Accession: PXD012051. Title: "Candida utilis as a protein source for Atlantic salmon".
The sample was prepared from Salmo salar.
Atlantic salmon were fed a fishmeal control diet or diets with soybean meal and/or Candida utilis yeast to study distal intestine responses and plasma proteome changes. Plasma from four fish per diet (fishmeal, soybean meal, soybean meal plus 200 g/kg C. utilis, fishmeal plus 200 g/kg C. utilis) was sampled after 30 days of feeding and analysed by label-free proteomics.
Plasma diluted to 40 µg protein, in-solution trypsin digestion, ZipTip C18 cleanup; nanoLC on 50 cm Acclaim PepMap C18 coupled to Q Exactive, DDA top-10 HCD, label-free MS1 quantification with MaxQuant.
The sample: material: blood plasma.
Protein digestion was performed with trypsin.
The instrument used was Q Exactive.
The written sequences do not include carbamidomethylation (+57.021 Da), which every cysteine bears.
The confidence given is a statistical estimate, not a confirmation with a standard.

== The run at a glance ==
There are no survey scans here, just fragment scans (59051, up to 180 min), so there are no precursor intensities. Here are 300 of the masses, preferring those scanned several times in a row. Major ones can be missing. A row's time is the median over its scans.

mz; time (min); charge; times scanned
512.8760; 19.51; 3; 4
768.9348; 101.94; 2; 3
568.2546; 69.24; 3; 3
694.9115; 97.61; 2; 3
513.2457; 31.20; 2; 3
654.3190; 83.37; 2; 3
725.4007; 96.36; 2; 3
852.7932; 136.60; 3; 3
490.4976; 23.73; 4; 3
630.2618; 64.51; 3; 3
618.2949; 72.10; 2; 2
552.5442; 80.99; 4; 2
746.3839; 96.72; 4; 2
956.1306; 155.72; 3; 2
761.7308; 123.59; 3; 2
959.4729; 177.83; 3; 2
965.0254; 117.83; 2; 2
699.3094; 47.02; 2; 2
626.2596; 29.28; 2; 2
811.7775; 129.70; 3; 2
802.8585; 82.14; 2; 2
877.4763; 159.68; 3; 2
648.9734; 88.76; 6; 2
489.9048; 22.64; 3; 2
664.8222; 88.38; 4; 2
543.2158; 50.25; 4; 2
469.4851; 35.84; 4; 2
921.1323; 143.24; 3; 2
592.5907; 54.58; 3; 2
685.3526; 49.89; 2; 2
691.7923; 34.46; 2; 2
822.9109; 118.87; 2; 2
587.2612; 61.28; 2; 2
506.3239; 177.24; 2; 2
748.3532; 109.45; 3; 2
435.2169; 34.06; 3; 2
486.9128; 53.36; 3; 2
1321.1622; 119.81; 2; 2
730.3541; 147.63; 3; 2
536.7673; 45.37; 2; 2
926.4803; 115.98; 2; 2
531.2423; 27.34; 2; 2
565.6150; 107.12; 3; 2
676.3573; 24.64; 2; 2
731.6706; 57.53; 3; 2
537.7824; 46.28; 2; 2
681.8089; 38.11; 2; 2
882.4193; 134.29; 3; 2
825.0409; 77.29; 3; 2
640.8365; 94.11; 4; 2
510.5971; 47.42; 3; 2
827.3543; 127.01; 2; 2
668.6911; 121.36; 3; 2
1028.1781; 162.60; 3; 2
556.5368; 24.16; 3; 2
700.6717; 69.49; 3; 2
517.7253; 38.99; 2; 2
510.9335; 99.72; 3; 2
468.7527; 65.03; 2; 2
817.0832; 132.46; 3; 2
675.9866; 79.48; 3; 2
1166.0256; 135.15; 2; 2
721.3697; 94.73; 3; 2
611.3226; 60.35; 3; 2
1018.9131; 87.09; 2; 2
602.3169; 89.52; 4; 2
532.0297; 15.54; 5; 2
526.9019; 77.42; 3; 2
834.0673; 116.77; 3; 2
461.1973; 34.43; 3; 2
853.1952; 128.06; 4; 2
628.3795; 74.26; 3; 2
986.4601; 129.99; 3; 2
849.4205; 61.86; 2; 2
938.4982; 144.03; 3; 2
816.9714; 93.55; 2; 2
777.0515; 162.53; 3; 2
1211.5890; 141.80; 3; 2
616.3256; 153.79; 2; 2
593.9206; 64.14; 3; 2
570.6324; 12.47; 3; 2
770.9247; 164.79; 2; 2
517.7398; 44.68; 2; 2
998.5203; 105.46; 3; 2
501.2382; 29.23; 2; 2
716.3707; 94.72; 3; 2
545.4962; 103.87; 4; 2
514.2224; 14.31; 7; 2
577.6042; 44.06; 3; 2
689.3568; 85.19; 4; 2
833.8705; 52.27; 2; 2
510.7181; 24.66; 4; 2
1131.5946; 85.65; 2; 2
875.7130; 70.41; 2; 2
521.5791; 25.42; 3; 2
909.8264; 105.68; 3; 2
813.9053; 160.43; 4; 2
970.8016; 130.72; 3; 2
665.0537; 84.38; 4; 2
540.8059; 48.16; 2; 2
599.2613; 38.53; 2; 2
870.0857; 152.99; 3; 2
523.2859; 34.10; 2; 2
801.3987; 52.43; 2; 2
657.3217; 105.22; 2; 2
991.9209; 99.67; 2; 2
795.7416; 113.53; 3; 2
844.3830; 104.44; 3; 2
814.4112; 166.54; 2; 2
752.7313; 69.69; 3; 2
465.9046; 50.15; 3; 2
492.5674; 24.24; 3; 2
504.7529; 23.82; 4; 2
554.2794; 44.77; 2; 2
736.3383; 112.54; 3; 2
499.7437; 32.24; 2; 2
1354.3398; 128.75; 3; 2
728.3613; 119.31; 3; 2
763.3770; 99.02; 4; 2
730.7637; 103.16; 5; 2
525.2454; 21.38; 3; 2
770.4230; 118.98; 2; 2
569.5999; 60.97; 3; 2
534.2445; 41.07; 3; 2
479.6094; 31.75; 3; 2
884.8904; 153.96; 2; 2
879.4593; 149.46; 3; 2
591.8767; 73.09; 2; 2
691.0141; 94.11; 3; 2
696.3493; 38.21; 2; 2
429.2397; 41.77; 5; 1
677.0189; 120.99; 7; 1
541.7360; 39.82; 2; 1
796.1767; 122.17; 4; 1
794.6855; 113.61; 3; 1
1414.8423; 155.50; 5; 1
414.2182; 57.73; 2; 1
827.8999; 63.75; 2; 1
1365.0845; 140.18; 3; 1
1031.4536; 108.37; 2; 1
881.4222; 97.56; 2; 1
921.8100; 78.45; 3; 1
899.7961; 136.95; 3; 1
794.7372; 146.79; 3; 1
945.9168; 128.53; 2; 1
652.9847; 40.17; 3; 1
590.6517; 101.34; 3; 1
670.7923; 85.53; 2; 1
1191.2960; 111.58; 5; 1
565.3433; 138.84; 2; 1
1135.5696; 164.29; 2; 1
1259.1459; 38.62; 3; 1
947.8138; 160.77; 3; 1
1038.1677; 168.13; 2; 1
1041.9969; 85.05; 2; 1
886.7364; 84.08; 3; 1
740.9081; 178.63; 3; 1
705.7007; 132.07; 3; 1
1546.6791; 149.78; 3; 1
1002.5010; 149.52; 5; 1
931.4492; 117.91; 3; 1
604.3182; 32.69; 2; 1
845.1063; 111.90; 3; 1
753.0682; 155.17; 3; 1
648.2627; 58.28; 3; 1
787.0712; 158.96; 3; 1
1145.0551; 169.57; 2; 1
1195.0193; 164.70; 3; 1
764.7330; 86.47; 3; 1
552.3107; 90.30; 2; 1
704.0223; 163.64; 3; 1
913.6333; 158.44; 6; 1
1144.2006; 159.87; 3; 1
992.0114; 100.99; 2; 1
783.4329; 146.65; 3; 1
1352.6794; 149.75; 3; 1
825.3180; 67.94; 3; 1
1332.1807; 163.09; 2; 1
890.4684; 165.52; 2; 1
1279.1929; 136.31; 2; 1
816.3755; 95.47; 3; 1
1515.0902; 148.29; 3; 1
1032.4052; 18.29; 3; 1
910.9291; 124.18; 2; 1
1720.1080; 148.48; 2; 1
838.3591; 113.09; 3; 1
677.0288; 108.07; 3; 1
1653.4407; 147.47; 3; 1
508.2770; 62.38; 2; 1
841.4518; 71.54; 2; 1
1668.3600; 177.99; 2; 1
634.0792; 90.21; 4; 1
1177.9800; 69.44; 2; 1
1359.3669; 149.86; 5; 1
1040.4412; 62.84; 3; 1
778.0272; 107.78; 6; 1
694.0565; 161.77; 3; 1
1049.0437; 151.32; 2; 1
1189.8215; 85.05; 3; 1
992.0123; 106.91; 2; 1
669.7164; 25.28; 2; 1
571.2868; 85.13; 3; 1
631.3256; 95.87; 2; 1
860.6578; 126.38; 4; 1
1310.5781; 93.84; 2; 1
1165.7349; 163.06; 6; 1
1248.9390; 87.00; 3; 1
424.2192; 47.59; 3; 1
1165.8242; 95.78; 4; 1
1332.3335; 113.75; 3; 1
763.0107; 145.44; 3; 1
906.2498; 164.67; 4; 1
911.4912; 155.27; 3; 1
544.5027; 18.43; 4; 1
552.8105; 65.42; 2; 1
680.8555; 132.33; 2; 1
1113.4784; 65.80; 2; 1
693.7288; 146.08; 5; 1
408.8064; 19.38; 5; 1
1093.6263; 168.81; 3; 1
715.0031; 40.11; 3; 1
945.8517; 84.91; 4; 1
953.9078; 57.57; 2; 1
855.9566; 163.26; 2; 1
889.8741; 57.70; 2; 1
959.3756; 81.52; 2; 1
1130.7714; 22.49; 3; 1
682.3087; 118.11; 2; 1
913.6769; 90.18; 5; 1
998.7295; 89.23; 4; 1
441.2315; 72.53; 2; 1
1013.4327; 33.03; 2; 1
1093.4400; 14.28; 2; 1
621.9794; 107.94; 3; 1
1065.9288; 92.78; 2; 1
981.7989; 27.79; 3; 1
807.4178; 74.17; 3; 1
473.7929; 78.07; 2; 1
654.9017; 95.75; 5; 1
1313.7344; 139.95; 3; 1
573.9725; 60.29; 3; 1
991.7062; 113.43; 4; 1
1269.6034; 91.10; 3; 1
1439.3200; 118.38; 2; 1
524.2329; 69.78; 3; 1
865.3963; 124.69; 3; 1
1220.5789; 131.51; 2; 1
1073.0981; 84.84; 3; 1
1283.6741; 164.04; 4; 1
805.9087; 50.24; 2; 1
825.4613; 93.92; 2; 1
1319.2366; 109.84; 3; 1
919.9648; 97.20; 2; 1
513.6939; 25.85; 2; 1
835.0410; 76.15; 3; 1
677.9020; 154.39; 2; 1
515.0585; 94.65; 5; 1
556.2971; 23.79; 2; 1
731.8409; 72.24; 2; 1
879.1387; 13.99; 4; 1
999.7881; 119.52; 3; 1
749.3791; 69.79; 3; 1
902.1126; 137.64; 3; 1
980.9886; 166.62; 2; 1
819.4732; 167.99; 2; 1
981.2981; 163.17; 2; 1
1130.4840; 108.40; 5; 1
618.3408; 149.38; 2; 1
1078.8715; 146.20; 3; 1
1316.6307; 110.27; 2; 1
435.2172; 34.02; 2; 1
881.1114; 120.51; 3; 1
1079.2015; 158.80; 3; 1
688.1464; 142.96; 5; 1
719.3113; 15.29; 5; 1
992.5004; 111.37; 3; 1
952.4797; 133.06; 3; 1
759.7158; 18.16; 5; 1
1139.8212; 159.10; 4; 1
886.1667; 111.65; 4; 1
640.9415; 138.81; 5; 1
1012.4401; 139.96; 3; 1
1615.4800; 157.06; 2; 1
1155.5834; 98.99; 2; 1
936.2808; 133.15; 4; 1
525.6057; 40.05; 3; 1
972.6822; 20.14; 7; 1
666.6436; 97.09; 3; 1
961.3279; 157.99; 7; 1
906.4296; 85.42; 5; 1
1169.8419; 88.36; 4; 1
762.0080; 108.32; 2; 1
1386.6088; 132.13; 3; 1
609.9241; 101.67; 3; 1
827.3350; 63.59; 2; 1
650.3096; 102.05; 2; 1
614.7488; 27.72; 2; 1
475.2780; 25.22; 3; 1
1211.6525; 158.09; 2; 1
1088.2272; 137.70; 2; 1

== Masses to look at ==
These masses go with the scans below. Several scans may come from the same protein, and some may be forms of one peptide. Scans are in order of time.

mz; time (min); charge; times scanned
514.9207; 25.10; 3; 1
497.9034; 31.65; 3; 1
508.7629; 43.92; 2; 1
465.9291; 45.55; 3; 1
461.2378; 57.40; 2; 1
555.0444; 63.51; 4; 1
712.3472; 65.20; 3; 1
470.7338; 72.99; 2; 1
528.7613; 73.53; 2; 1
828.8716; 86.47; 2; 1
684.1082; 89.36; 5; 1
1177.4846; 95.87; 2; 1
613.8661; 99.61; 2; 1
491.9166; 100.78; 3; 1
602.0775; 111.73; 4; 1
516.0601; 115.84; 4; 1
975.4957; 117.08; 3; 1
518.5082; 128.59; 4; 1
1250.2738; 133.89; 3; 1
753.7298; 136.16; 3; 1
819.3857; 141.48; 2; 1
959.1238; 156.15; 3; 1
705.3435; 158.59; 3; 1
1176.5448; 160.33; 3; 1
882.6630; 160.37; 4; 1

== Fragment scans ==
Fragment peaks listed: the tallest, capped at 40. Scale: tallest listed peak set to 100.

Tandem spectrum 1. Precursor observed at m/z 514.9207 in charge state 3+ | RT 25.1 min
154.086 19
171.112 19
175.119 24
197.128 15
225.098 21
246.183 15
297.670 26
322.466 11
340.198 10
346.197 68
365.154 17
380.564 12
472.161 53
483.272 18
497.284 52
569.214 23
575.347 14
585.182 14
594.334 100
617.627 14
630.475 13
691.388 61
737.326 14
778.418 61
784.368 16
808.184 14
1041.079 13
Proposed sequence: SHSCPPVSPPPPQR
Probability correct: 0.99
Lower-ranked matches: -
Labelled peaks: y1 +R = 175.119 | y4 +PPQ = 497.284 | y5 +P = 594.334 | y5(2+) = 297.670 | y6 +P = 691.388 | y6(2+) = 346.197 | y7 +S = 778.418 | b2 +SH = 225.098 | b4 +SC = 472.161 | b5 +P = 569.214 | PV internal = 197.128

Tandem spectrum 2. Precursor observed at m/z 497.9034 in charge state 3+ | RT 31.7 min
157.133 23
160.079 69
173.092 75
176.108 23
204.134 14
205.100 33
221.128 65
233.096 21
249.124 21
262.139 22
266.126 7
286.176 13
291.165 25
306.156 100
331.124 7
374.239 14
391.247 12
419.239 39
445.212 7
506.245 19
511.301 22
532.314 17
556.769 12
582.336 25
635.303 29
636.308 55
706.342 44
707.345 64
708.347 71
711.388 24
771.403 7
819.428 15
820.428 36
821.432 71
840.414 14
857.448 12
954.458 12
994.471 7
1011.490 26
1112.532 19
Proposed sequence: MTFTGNEEAHQVK
Probability correct: 0.99
Lower-ranked matches: -
Labelled peaks: y3 +QVK = 374.239 | y4 +H = 511.301 | y5 +A = 582.336 | y6 +E = 711.388 | y7 +E = 840.414 | y8 +N = 954.458 | y9 +G = 1011.490 | y9(2+) = 506.245 | y10 +T = 1112.532 | y10(2+) = 556.769 | b2 +MT = 233.096 | y9-NH3 = 994.471 | a2 = 205.100

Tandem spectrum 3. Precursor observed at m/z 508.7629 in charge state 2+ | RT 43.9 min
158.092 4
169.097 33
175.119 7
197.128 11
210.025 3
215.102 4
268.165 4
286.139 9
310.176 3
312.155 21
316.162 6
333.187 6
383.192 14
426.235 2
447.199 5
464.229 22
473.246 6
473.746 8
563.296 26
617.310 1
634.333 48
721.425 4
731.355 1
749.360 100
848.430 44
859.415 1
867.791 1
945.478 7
Proposed sequence: APVDAVMTGR
Probability correct: 0.99
Lower-ranked matches: -
Labelled peaks: y1 +R = 175.119 | y3 +TG = 333.187 | y4 +M = 464.229 | y5 +V = 563.296 | y6 +A = 634.333 | y7 +D = 749.360 | y8 +V = 848.430 | y9 +P = 945.478 | y9(2+) = 473.246 | b2 +AP = 169.097 | b3 +V = 268.165 | b4 +D = 383.192 | y1-NH3 = 158.092 | y3-NH3 = 316.162 | y4-NH3 = 447.199 | y6-NH3 = 617.310 | y7-H2O = 731.355 | PV internal = 197.128 | VD internal = 215.102 | VDA internal = 286.139 | PVD internal = 312.155

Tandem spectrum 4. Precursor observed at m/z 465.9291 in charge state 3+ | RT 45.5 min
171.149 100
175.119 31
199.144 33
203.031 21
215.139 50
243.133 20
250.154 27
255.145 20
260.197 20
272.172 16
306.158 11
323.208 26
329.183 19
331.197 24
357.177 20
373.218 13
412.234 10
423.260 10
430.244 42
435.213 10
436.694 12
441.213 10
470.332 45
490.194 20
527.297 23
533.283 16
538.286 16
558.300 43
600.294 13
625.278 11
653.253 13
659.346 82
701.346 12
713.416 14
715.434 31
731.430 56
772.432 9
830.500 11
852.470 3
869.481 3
Proposed sequence: GFKPPPITGQTPR
Probability correct: 0.99
Lower-ranked matches: -
Labelled peaks: y1 +R = 175.119 | y2 +P = 272.172 | y3 +T = 373.218 | y5 +GQ = 558.300 | y6 +T = 659.346 | y7 +I = 772.432 | y8 +P = 869.481 | b4 = 430.244 | b5 +P = 527.297 | y2-NH3 = 255.145 | b4-H2O = 412.234 | KPP internal = 323.208

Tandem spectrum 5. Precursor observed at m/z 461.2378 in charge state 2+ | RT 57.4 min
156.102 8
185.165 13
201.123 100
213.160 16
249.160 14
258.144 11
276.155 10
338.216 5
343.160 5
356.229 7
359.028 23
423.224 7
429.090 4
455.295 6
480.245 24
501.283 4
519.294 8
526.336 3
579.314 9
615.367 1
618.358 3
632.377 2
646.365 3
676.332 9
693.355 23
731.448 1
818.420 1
Proposed sequence: DINVGFEK
Probability correct: 0.99
Lower-ranked matches: -
Labelled peaks: y2 +EK = 276.155 | y3 +F = 423.224 | y4 +G = 480.245 | y5 +V = 579.314 | y6 +N = 693.355 | b3 +DIN = 343.160 | y2-H2O = 258.144 | y6-NH3 = 676.332 | a2 = 201.123

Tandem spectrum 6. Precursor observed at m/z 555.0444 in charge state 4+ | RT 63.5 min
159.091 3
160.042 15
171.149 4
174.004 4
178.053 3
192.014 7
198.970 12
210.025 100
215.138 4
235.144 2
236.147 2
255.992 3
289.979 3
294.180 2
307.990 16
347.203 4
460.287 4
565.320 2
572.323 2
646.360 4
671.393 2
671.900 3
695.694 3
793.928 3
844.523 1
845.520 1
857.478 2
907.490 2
Proposed sequence: EKLHIVLCMSPVGDAFRSR with an M+2 precursor
Probability correct: 0.25
Lower-ranked matches: -
Labelled peaks: y4 = 565.320 | y8 = 907.490

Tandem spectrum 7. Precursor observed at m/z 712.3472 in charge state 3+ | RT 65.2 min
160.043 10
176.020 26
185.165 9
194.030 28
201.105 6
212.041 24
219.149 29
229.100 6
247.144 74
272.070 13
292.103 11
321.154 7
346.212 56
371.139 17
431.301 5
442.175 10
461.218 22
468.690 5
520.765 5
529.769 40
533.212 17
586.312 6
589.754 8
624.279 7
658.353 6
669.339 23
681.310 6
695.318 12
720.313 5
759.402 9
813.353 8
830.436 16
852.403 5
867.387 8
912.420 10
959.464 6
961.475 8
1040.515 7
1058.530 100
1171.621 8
Proposed sequence: no peptide assigned

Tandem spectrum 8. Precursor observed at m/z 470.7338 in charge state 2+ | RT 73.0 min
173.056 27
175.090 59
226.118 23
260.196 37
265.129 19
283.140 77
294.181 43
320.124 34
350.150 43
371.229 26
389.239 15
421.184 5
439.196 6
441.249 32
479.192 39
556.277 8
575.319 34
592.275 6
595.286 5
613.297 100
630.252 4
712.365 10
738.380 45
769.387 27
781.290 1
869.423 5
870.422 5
Proposed sequence: AMYWELK
Probability correct: 0.99
Lower-ranked matches: -
Labelled peaks: y2 +LK = 260.196 | y3 +E = 389.239 | y4 +W = 575.319 | y5 +Y = 738.380 | y6 +M = 869.423 | y3-H2O = 371.229 | a2 = 175.090 | YWE internal = 479.192 | YWEL internal = 592.275 | y6 iso1 = 870.422
Another precursor seems to contribute: GDGVGDFFK [z=2] - b2 = 173.056 | y2 = 294.181 | y3 = 441.249 | y4 = 556.277 | y5 = 613.297 | y6 = 712.365 | y7 = 769.387

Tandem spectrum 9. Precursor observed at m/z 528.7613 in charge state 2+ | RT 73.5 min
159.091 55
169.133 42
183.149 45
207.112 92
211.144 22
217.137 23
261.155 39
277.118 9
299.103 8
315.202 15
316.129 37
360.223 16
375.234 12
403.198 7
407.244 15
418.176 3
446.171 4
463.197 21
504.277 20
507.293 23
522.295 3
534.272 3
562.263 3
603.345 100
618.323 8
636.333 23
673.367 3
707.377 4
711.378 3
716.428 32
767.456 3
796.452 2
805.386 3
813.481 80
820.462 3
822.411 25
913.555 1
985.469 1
Proposed sequence: AYWEFVNK
Probability correct: 0.99
Lower-ranked matches: -
Labelled peaks: y2 +NK = 261.155 | y3 +V = 360.223 | y4 +F = 507.293 | y5 +E = 636.333 | y6 +W = 822.411 | y7 +Y = 985.469 | y5-H2O = 618.323 | y6-NH3 = 805.386 | y6-NH3(2+) = 403.198 | a2 = 207.112 | WEF internal = 463.197 | WEFV internal = 562.263 | immonium W = 159.091
Another precursor seems to contribute: LMPIVETVR [z=2] - y3 = 375.234 | y4 = 504.277 | y5 = 603.345 | y6 = 716.428 | y7 = 813.481

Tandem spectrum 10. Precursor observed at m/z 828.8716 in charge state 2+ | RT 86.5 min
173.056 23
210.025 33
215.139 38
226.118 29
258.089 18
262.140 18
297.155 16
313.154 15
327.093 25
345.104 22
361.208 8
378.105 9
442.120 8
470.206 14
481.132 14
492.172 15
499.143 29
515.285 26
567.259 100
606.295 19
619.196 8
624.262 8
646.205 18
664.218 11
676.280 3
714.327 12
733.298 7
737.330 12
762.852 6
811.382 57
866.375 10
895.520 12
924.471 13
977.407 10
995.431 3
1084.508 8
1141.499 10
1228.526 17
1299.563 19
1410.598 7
Proposed sequence: EISDQCLPFPCYK
Probability correct: 0.98
Lower-ranked matches: -
Labelled peaks: y3 +CYK = 470.206 | y4 +P = 567.259 | y5 +F = 714.327 | y6 +P = 811.382 | y7 +L = 924.471 | y8 +C = 1084.508 | a2 = 215.139
Another precursor seems to contribute: MPQASFQEMGGMVDK [z=2] - y2 = 262.140 | y3 = 361.208 | y6 = 606.295 | y7 = 737.330 | y8 = 866.375 | y10 = 1141.499 | y11 = 1228.526 | y12 = 1299.563

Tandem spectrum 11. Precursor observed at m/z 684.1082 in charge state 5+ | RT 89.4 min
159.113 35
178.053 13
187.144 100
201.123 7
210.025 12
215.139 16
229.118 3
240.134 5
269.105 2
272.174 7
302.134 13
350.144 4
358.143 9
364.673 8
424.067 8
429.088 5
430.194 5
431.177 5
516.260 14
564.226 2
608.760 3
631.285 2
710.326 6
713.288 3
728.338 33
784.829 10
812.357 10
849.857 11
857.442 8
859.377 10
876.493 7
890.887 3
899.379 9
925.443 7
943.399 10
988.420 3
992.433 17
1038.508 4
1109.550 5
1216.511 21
Proposed sequence: TISVDLQGEHWGYEGTHGMVPMEMPDHMTK with an M+3 precursor
Probability correct: 0.60
Lower-ranked matches: -
Labelled peaks: y5 = 631.285 | y6 +P = 728.338 | y6(2+) = 364.673 | y7 +M = 859.377 | y7(2+) = 430.194 | y8 +E = 988.420 | y10 +PM = 1216.511 | y10(2+) = 608.760 | b2 +TI = 215.139 | b5 +SVD = 516.260 | y6-H2O = 710.326 | y16-H2O(2+) = 890.887 | a2 = 187.144 | IS internal = 201.123 | DL internal = 229.118 | HM internal = 269.105 | SVD internal = 302.134 | PDH internal = 350.144 | PME internal = 358.143

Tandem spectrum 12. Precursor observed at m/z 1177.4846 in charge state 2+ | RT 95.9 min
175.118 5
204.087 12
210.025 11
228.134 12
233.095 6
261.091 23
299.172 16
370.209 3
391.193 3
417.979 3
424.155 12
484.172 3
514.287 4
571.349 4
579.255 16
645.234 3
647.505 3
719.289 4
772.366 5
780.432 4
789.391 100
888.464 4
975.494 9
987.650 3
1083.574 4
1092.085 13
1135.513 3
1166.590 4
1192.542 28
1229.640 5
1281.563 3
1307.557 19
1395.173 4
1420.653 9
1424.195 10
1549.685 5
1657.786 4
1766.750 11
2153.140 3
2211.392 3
Proposed sequence: MEYYGCELDGCSVPLGMESR with an M+1 precursor
Probability correct: 0.99
Lower-ranked matches: -
Labelled peaks: y1 +R = 175.118 | y3 +ES = 391.193 | y5 +GM = 579.255 | y7 +PL = 789.391 | y8 +V = 888.464 | y9 +S = 975.494 | y10 +C = 1135.513 | y11 +G = 1192.542 | y12 +D = 1307.557 | y13 +L = 1420.653 | y14 +E = 1549.685 | y16 +GC = 1766.750 | b2 +ME = 261.091 | b3 +Y = 424.155 | y7-NH3 = 772.366 | a2 = 233.095

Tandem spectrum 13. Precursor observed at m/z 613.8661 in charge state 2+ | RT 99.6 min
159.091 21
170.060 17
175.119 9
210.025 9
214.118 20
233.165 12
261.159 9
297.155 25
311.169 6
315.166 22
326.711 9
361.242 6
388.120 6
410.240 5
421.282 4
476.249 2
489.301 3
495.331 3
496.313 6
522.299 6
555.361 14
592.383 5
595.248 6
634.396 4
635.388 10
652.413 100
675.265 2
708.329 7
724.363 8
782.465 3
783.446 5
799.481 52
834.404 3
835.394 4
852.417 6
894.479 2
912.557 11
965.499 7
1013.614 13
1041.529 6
Proposed sequence: VNTLFPPLIGR
Probability correct: 0.99
Lower-ranked matches: -
Labelled peaks: y1 +R = 175.119 | y5 = 555.361 | y6 +P = 652.413 | y6(2+) = 326.711 | y7 +F = 799.481 | y8 +L = 912.557 | y9 +T = 1013.614 | b2 +VN = 214.118 | b3 +T = 315.166 | y6-NH3 = 635.388 | b3-H2O = 297.155 | b4-H2O = 410.240 | LF-CO internal = 233.165 | LF internal = 261.159 | PPLI internal = 421.282 | NTLF internal = 476.249

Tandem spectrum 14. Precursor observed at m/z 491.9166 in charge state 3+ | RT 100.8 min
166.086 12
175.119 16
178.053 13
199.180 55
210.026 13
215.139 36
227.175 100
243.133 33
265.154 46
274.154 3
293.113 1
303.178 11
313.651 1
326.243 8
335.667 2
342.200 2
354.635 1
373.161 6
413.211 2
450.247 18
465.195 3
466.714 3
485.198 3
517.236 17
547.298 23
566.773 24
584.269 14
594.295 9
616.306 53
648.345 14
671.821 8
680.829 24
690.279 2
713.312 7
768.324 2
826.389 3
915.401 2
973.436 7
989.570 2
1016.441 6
Proposed sequence: LEVVTFDTPFAGR with a sodium ion in place of a proton (+21.982 Da) (unlocalised)
Probability correct: 0.90
Lower-ranked matches: -
Labelled peaks: y1 +R = 175.119 | y3 +AG = 303.178 | y4 +F = 450.247 | y5 +P = 547.298 | y5(2+) = 274.154 | y6 +T = 648.345 | y8(2+) +FD(na) = 466.714 | y9(2+) +T = 517.236 | y10(2+) +V = 566.773 | y11(2+) +V = 616.306 | y12(2+) +E = 680.829 | b2 +LE = 243.133 | b3 +V = 342.200 | b7 = 826.389 | y7-NH3 = 768.324 | y8-NH3 = 915.401 | y9-NH3 = 1016.441 | y12-H2O(2+) = 671.821 | a2 = 215.139 | VTFD(na) internal = 485.198

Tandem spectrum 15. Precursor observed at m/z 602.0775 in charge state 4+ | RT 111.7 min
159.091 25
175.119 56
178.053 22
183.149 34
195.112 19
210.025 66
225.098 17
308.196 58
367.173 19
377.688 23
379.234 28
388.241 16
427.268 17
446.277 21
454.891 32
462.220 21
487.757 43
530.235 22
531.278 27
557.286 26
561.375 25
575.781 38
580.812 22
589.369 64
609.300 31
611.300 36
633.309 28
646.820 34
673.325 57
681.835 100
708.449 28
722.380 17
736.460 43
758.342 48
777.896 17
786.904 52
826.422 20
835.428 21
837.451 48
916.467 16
Proposed sequence: PLAPPLFPPLPPLWDHNDGRR
Probability correct: 0.90
Lower-ranked matches: -
Labelled peaks: y1 +R = 175.119 | y3 +GR = 388.241 | y6(2+) +HND = 377.688 | y10(2+) = 633.309 | y11(2+) +P = 681.835 | y11(3+) = 454.891 | y13(2+) +PL = 786.904 | y14(2+) +P = 835.428 | y14(3+) = 557.286 | b4 = 379.234 | b6 +PL = 589.369 | y9-H2O(2+) = 575.781 | y11-NH3(2+) = 673.325 | y13-H2O(2+) = 777.896 | y14-H2O(2+) = 826.422 | a2 = 183.149 | a6 = 561.375 | PP internal = 195.112 | PPL internal = 308.196 | PPLWD internal = 609.300 | immonium W = 159.091

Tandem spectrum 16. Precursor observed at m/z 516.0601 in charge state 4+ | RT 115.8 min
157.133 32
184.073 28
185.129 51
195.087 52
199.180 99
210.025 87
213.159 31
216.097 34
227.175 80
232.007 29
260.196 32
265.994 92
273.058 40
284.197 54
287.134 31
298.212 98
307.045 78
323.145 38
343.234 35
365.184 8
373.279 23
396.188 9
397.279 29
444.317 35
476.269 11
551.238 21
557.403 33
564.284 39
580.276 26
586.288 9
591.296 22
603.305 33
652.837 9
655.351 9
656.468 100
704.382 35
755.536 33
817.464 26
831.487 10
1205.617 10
Proposed sequence: GHGAPMKELLGNVVVLALLK with an M+2 precursor
Probability correct: 0.99
Lower-ranked matches: -
Labelled peaks: y2 +LK = 260.196 | y3 +L = 373.279 | y4 +A = 444.317 | y5 +L = 557.403 | y6 +V = 656.468 | y7 +V = 755.536 | b2 +GH = 195.087 | b4 +GA = 323.145 | b6 +PM = 551.238 | b12 = 1205.617 | b12(2+) = 603.305 | b13(2+) +V = 652.837 | LLG internal = 284.197 | VVV internal = 298.212 | VLAL internal = 397.279

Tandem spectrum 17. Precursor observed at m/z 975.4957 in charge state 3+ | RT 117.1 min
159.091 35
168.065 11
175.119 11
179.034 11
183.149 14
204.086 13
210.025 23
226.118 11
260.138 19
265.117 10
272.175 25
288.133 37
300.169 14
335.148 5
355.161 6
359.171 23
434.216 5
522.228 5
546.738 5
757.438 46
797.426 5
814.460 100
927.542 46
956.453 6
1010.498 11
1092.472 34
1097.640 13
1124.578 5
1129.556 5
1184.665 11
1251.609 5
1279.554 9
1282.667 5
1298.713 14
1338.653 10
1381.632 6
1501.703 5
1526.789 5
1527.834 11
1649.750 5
Proposed sequence: TWAYYSGVNPEKDINSGLIGPLLVCR with an M+2 precursor
Probability correct: 0.50
Lower-ranked matches: TWAYYSGVN(deam)PEKDINSGLIGPLLVCR with an M+1 precursor (prob. 0.30); TWAYYSGVNPEKDIN(deam)SGLIGPLLVCR with an M+1 precursor (prob. 0.05)
Labelled peaks (top candidate): y1 +R = 175.119 | y2 +C = 335.148 | y3 +V = 434.216 | y6 +PLL = 757.438 | y7 +G = 814.460 | y8 +I = 927.542 | y10 +GL = 1097.640 | y11 +S = 1184.665 | y12 +N = 1298.713 | y23(2+) = 1282.667 | b2 +TW = 288.133 | b3 +A = 359.171 | b4 +Y = 522.228 | y7-NH3 = 797.426 | a2 = 260.138 | immonium W = 159.091

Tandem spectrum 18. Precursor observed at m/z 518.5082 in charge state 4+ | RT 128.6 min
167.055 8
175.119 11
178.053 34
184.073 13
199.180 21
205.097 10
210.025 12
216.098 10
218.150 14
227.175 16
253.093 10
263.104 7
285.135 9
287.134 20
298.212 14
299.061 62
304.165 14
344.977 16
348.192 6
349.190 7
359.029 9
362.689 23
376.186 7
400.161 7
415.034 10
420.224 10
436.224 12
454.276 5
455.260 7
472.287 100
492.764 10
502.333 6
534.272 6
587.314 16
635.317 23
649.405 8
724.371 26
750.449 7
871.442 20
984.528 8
Proposed sequence: FGVFTCFDILFHDPTVR
Probability correct: 0.99
Lower-ranked matches: -
Labelled peaks: y1 +R = 175.119 | y4 +PTV = 472.287 | y5 +D = 587.314 | y6 +H = 724.371 | y6(2+) = 362.689 | y7 +F = 871.442 | y7(2+) = 436.224 | y8 +L = 984.528 | y8(2+) = 492.764 | b2 +FG = 205.097 | b3 +V = 304.165 | y4-H2O = 454.276 | y4-NH3 = 455.260 | b5-H2O = 534.272 | IL-CO internal = 199.180 | IL internal = 227.175 | HD internal = 253.093 | FD internal = 263.104 | FH internal = 285.135 | VFT internal = 348.192 | FDI internal = 376.186 | FHD internal = 400.161

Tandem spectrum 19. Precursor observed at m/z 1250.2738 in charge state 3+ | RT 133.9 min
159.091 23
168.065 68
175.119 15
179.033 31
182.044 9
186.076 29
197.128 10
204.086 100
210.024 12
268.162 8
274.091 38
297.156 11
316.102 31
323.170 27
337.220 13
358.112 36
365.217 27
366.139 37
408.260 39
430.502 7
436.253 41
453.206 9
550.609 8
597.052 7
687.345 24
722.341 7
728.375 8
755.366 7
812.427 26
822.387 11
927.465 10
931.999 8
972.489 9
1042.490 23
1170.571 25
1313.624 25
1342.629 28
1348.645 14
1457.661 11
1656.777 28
Proposed sequence: APPGIPVYQQAPLQDDVWEALDGDKDDFLVYDR with an M+3 precursor
Probability correct: 0.80
Lower-ranked matches: -
Labelled peaks: y1 +R = 175.119 | y3 +YD = 453.206 | y6 +FLV = 812.427 | y7 +D = 927.465 | y8 +D = 1042.490 | y9 +K = 1170.571 | y11 +GD = 1342.629 | y12 +D = 1457.661 | b4 = 323.170 | b5 +I = 436.253 | a5 = 408.260 | QAP internal = 297.156 | PPGI internal = 365.217 | PVYQQA internal = 687.345 | immonium W = 159.091

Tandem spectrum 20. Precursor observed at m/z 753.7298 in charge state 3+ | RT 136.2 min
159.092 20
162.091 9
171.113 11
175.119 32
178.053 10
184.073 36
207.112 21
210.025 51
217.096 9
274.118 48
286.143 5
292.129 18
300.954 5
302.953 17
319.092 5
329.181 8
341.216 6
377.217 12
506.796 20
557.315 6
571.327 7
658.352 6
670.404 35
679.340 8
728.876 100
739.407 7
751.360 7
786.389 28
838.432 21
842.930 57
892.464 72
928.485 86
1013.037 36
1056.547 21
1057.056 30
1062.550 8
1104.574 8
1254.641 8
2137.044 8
Proposed sequence: FSGLAVIDWEEWRPLWVR
Probability correct: 0.99
Lower-ranked matches: -
Labelled peaks: y1 +R = 175.119 | y5 = 670.404 | y7(2+) +WR = 506.796 | y10(2+) +WEE = 728.876 | y11(2+) +D = 786.389 | y12(2+) +I = 842.930 | y13(2+) +V = 892.464 | y16(2+) +GLA = 1013.037 | y17(2+) +S = 1056.547 | b3 +FSG = 292.129 | b2-H2O = 217.096 | b3-H2O = 274.118 | a2 = 207.112 | GL internal = 171.113 | SGLA internal = 329.181 | GLAV internal = 341.216 | immonium W = 159.092 | y17(2+) iso1 = 1057.056

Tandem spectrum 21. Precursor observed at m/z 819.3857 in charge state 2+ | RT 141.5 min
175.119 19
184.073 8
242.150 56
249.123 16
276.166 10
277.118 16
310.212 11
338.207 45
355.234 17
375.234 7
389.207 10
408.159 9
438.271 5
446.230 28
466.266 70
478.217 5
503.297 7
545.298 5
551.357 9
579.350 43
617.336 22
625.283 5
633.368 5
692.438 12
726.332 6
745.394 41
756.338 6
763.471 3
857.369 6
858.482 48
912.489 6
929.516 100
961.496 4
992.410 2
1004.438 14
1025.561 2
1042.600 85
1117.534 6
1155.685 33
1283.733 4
Proposed sequence: EFMLLFMTFDESK
Probability correct: 0.90
Lower-ranked matches: -
Labelled peaks: y4 = 478.217 | y5 +F = 625.283 | y6 +T = 726.332 | y7 +M = 857.369 | y8 +F = 1004.438 | y9 +L = 1117.534 | b2 +EF = 277.118 | b3 +M = 408.159 | a2 = 249.123
Another precursor seems to contribute: QILQIIALQNQVTR [z=2] - y1 = 175.119 | b2 = 242.150 | y2 = 276.166 | b3 = 355.234 | y3 = 375.234 | y4 = 503.297 | y5 = 617.336 | y6 = 745.394 | y7 = 858.482 | y8 = 929.516 | y9 = 1042.600 | y10 = 1155.685

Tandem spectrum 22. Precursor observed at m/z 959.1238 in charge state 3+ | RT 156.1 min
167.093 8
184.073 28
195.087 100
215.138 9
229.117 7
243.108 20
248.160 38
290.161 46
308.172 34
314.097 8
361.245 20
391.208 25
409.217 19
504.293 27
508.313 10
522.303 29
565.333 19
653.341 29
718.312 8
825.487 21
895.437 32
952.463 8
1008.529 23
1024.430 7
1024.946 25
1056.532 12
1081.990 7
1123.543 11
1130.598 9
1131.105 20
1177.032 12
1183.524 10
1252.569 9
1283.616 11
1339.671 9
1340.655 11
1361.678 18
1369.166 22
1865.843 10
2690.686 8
Proposed sequence: HGITIMNQIDDCVGH(ox)LDDLFGFLTK
Probability correct: 0.90
Lower-ranked matches: -
Labelled peaks: y2 +TK = 248.160 | y3 +L = 361.245 | y4 +F = 508.313 | y5 +G = 565.333 | y7 +LF = 825.487 | b2 +HG = 195.087 | b3 +I = 308.172 | b4 +T = 409.217 | b5 +I = 522.303 | b6 +M = 653.341 | b8 +NQ = 895.437 | b9 +I = 1008.529 | y12-NH3 = 1361.678 | b3-H2O = 290.161 | b4-H2O = 391.208 | b5-H2O = 504.293 | a2 = 167.093 | IT internal = 215.138 | ID internal = 229.117 | NQ internal = 243.108

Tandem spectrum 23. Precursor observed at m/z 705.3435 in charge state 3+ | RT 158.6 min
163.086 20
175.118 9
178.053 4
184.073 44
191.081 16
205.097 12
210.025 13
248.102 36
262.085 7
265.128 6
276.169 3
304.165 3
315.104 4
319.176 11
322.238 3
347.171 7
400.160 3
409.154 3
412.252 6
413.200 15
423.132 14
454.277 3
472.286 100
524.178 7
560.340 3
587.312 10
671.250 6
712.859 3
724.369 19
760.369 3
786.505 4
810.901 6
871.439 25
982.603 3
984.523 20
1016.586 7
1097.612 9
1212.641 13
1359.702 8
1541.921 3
Relative to scan 18, this peptide measures about 43.00 Da heavier. Recurring here: scan 18's y1, y4, y5, y6, y7 and y8. Shifted by that mass: that scan's b2 to 248.102, b3 to 347.171.
Proposed sequence: (carb)-FGVFTCFDILFHDPTVR
Probability correct: 0.90
Lower-ranked matches: -
Labelled peaks: y1 +R = 175.118 | y4 +PTV = 472.286 | y5 +D = 587.312 | y6 +H = 724.369 | y7 +F = 871.439 | y8 +L = 984.523 | y9 +I = 1097.612 | y10 +D = 1212.641 | y11 +F = 1359.702 | y12(2+) +C = 760.369 | y13(2+) +T = 810.901 | b1 +(carb)-F = 191.081 | b2 +G = 248.102 | b3 +V = 347.171 | y4-H2O = 454.277 | a1 = 163.086 | a3 = 319.176 | TC internal = 262.085 | GVF internal = 304.165 | FHD internal = 400.160 | FTC internal = 409.154 | DPTV internal = 413.200 | CFD internal = 423.132 | TCFD internal = 524.178

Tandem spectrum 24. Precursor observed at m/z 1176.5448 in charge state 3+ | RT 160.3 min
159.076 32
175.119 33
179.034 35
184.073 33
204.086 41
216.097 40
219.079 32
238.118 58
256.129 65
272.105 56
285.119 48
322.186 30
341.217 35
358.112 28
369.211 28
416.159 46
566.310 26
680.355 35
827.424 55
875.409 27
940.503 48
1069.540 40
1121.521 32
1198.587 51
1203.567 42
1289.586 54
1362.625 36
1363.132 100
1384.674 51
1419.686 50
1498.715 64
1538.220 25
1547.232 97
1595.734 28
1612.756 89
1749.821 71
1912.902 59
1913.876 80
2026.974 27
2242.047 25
Proposed sequence: MSAGSPSALFTAYTDIYHNNWEELFNMLFR with an M+2 precursor
Probability correct: 0.98
Lower-ranked matches: -
Labelled peaks: y1 +R = 175.119 | y2 +F = 322.186 | y4 +ML = 566.310 | y5 +N = 680.355 | y6 +F = 827.424 | y7 +L = 940.503 | y8 +E = 1069.540 | y9 +E = 1198.587 | y10 +W = 1384.674 | y11 +N = 1498.715 | y12 +N = 1612.756 | y13 +H = 1749.821 | y13(2+) = 875.409 | y14 +Y = 1912.902 | y17 +TDI = 2242.047 | y21(2+) = 1362.625 | b2 +MS = 219.079 | b12 = 1121.521 | b18 = 1913.876 | y25-NH3(2+) = 1538.220 | b3-H2O = 272.105 | b5-H2O = 416.159 | b16-H2O = 1595.734 | SA internal = 159.076 | SAG internal = 216.097 | PSA-H2O internal = 238.118 | PSA internal = 256.129 | PSAL internal = 369.211 | y21(2+) iso1 = 1363.132

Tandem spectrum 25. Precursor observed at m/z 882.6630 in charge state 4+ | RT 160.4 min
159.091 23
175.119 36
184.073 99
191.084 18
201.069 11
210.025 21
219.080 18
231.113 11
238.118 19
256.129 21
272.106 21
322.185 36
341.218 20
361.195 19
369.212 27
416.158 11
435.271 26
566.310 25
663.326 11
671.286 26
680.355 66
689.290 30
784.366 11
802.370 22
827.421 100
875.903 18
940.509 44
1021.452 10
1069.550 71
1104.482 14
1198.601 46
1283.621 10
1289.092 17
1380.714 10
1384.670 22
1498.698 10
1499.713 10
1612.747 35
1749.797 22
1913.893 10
Proposed sequence: MSAGSPSALFTAYTDIYHNNWEELFNMLFR with an M+2 precursor
Probability correct: 0.95
Lower-ranked matches: -
Labelled peaks: y1 +R = 175.119 | y2 +F = 322.185 | y3 +L = 435.271 | y4 +M = 566.310 | y5 +N = 680.355 | y6 +F = 827.421 | y7 +L = 940.509 | y8 +E = 1069.550 | y9 +E = 1198.601 | y10 +W = 1384.670 | y11 +N = 1498.698 | y12 +N = 1612.747 | y13 +H = 1749.797 | y20(2+) = 1289.092 | b2 +MS = 219.080 | b8 = 689.290 | b9 +L = 802.370 | b18 = 1913.893 | y5-NH3 = 663.326 | b2-H2O = 201.069 | b3-H2O = 272.106 | b5-H2O = 416.158 | b8-H2O = 671.286 | b9-H2O = 784.366 | a2 = 191.084 | PSA-H2O internal = 238.118 | PSA internal = 256.129 | PSAL internal = 369.212 | immonium W = 159.091 | y11 iso1 = 1499.713

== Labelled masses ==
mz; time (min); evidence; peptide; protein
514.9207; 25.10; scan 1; SHSCPPVSPPPPQR; pros1
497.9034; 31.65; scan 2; MTFTGNEEAHQVK; ferroxidase (A0A1S3NXF1)
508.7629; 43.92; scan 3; APVDAVMTGR; Vitronectin (A0A1S3NSE7)
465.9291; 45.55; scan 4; GFKPPPITGQTPR; ferroxidase (A0A1S3NXF1)
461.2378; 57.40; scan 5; DINVGFEK; Vitronectin (A0A1S3NSE7)
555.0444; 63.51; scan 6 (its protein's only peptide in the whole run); EKLHIVLCMSPVGDAFRSR with an M+2 precursor (only a guess); Dynein axonemal heavy chain 6 (A0ABM3EGG2), if the peptide is right (rests on one peptide)
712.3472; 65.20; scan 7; unknown; -
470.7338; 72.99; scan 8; AMYWELK; selenop2
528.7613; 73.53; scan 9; AYWEFVNK; Vitronectin (A0A1S3NSE7)
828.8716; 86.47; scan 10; EISDQCLPFPCYK; pros1
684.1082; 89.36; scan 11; TISVDLQGEHWGYEGTHGMVPMEMPDHMTK with an M+3 precursor (uncertain); ferroxidase (A0A1S3NXF1), if the peptide is right
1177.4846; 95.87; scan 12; MEYYGCELDGCSVPLGMESR with an M+1 precursor; ferroxidase (A0A1S3NXF1)
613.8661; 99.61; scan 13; VNTLFPPLIGR; ferroxidase (A0A1S3NXF1)
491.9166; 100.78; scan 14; LEVVTFDTPFAGR with a sodium ion in place of a proton (+21.982 Da) (unlocalised); Biotinidase (A0A1S3M651)
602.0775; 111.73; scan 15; PLAPPLFPPLPPLWDHNDGRR; Vitronectin (A0A1S3NSE7)
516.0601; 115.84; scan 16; GHGAPMKELLGNVVVLALLK with an M+2 precursor; selenop2
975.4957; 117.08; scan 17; TWAYYSGVNPEKDINSGLIGPLLVCR with an M+2 precursor (uncertain); ferroxidase (A0A1S3NXF1)
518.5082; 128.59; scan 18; FGVFTCFDILFHDPTVR; Biotinidase (A0A1S3M651)
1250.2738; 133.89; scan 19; APPGIPVYQQAPLQDDVWEALDGDKDDFLVYDR with an M+3 precursor (uncertain); selenop2, if the peptide is right
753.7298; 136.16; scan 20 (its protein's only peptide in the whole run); FSGLAVIDWEEWRPLWVR; hyal3 (rests on one peptide)
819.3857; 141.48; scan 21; EFMLLFMTFDESK; ferroxidase (A0A1S3NXF1)
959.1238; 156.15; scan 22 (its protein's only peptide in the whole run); HGITIMNQIDDCVGH(ox)LDDLFGFLTK; HBA4 (or a close relative) (rests on one peptide)
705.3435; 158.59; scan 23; (carb)-FGVFTCFDILFHDPTVR; Biotinidase (A0A1S3M651)
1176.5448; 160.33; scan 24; MSAGSPSALFTAYTDIYHNNWEELFNMLFR with an M+2 precursor; Vitronectin (A0A1S3NSE7)
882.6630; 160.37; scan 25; MSAGSPSALFTAYTDIYHNNWEELFNMLFR with an M+2 precursor; Vitronectin (A0A1S3NSE7)

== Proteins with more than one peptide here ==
- Scans 1 and 10: 2 peptides of Vitamin K-dependent protein S (pros1, A0ABM3D9X1). These scans cover residues 117-129 and 659-672 of its 685 residues.
- Scans 2, 4, 12, 13, 17 and 21: 6 peptides of ferroxidase (f5, A0A1S3NXF1). These scans cover residues 1302-1314, 1550-1575, 1588-1600, 1836-1859 and 1876-1895 of its 2044 residues. Scan 11 may belong here too.
- Scans 3, 5, 9, 15, 24 and 25: 5 peptides of Vitronectin (LOC106581031, A0A1S3NSE7). These scans cover residues 327-334, 381-410, 431-440, 447-467 and 620-627 of its 680 residues.
- Scans 8 and 16: 2 peptides of Selenoprotein Pb (selenop2, A0A1S3LYL7). These scans cover residues 45-64 and 106-112 of its 277 residues. Scan 19 may belong here too.
- Scans 14, 18 and 23: 2 peptides of Biotinidase (LOC106570600, A0A1S3M651). These scans cover residues 207-236 of its 612 residues.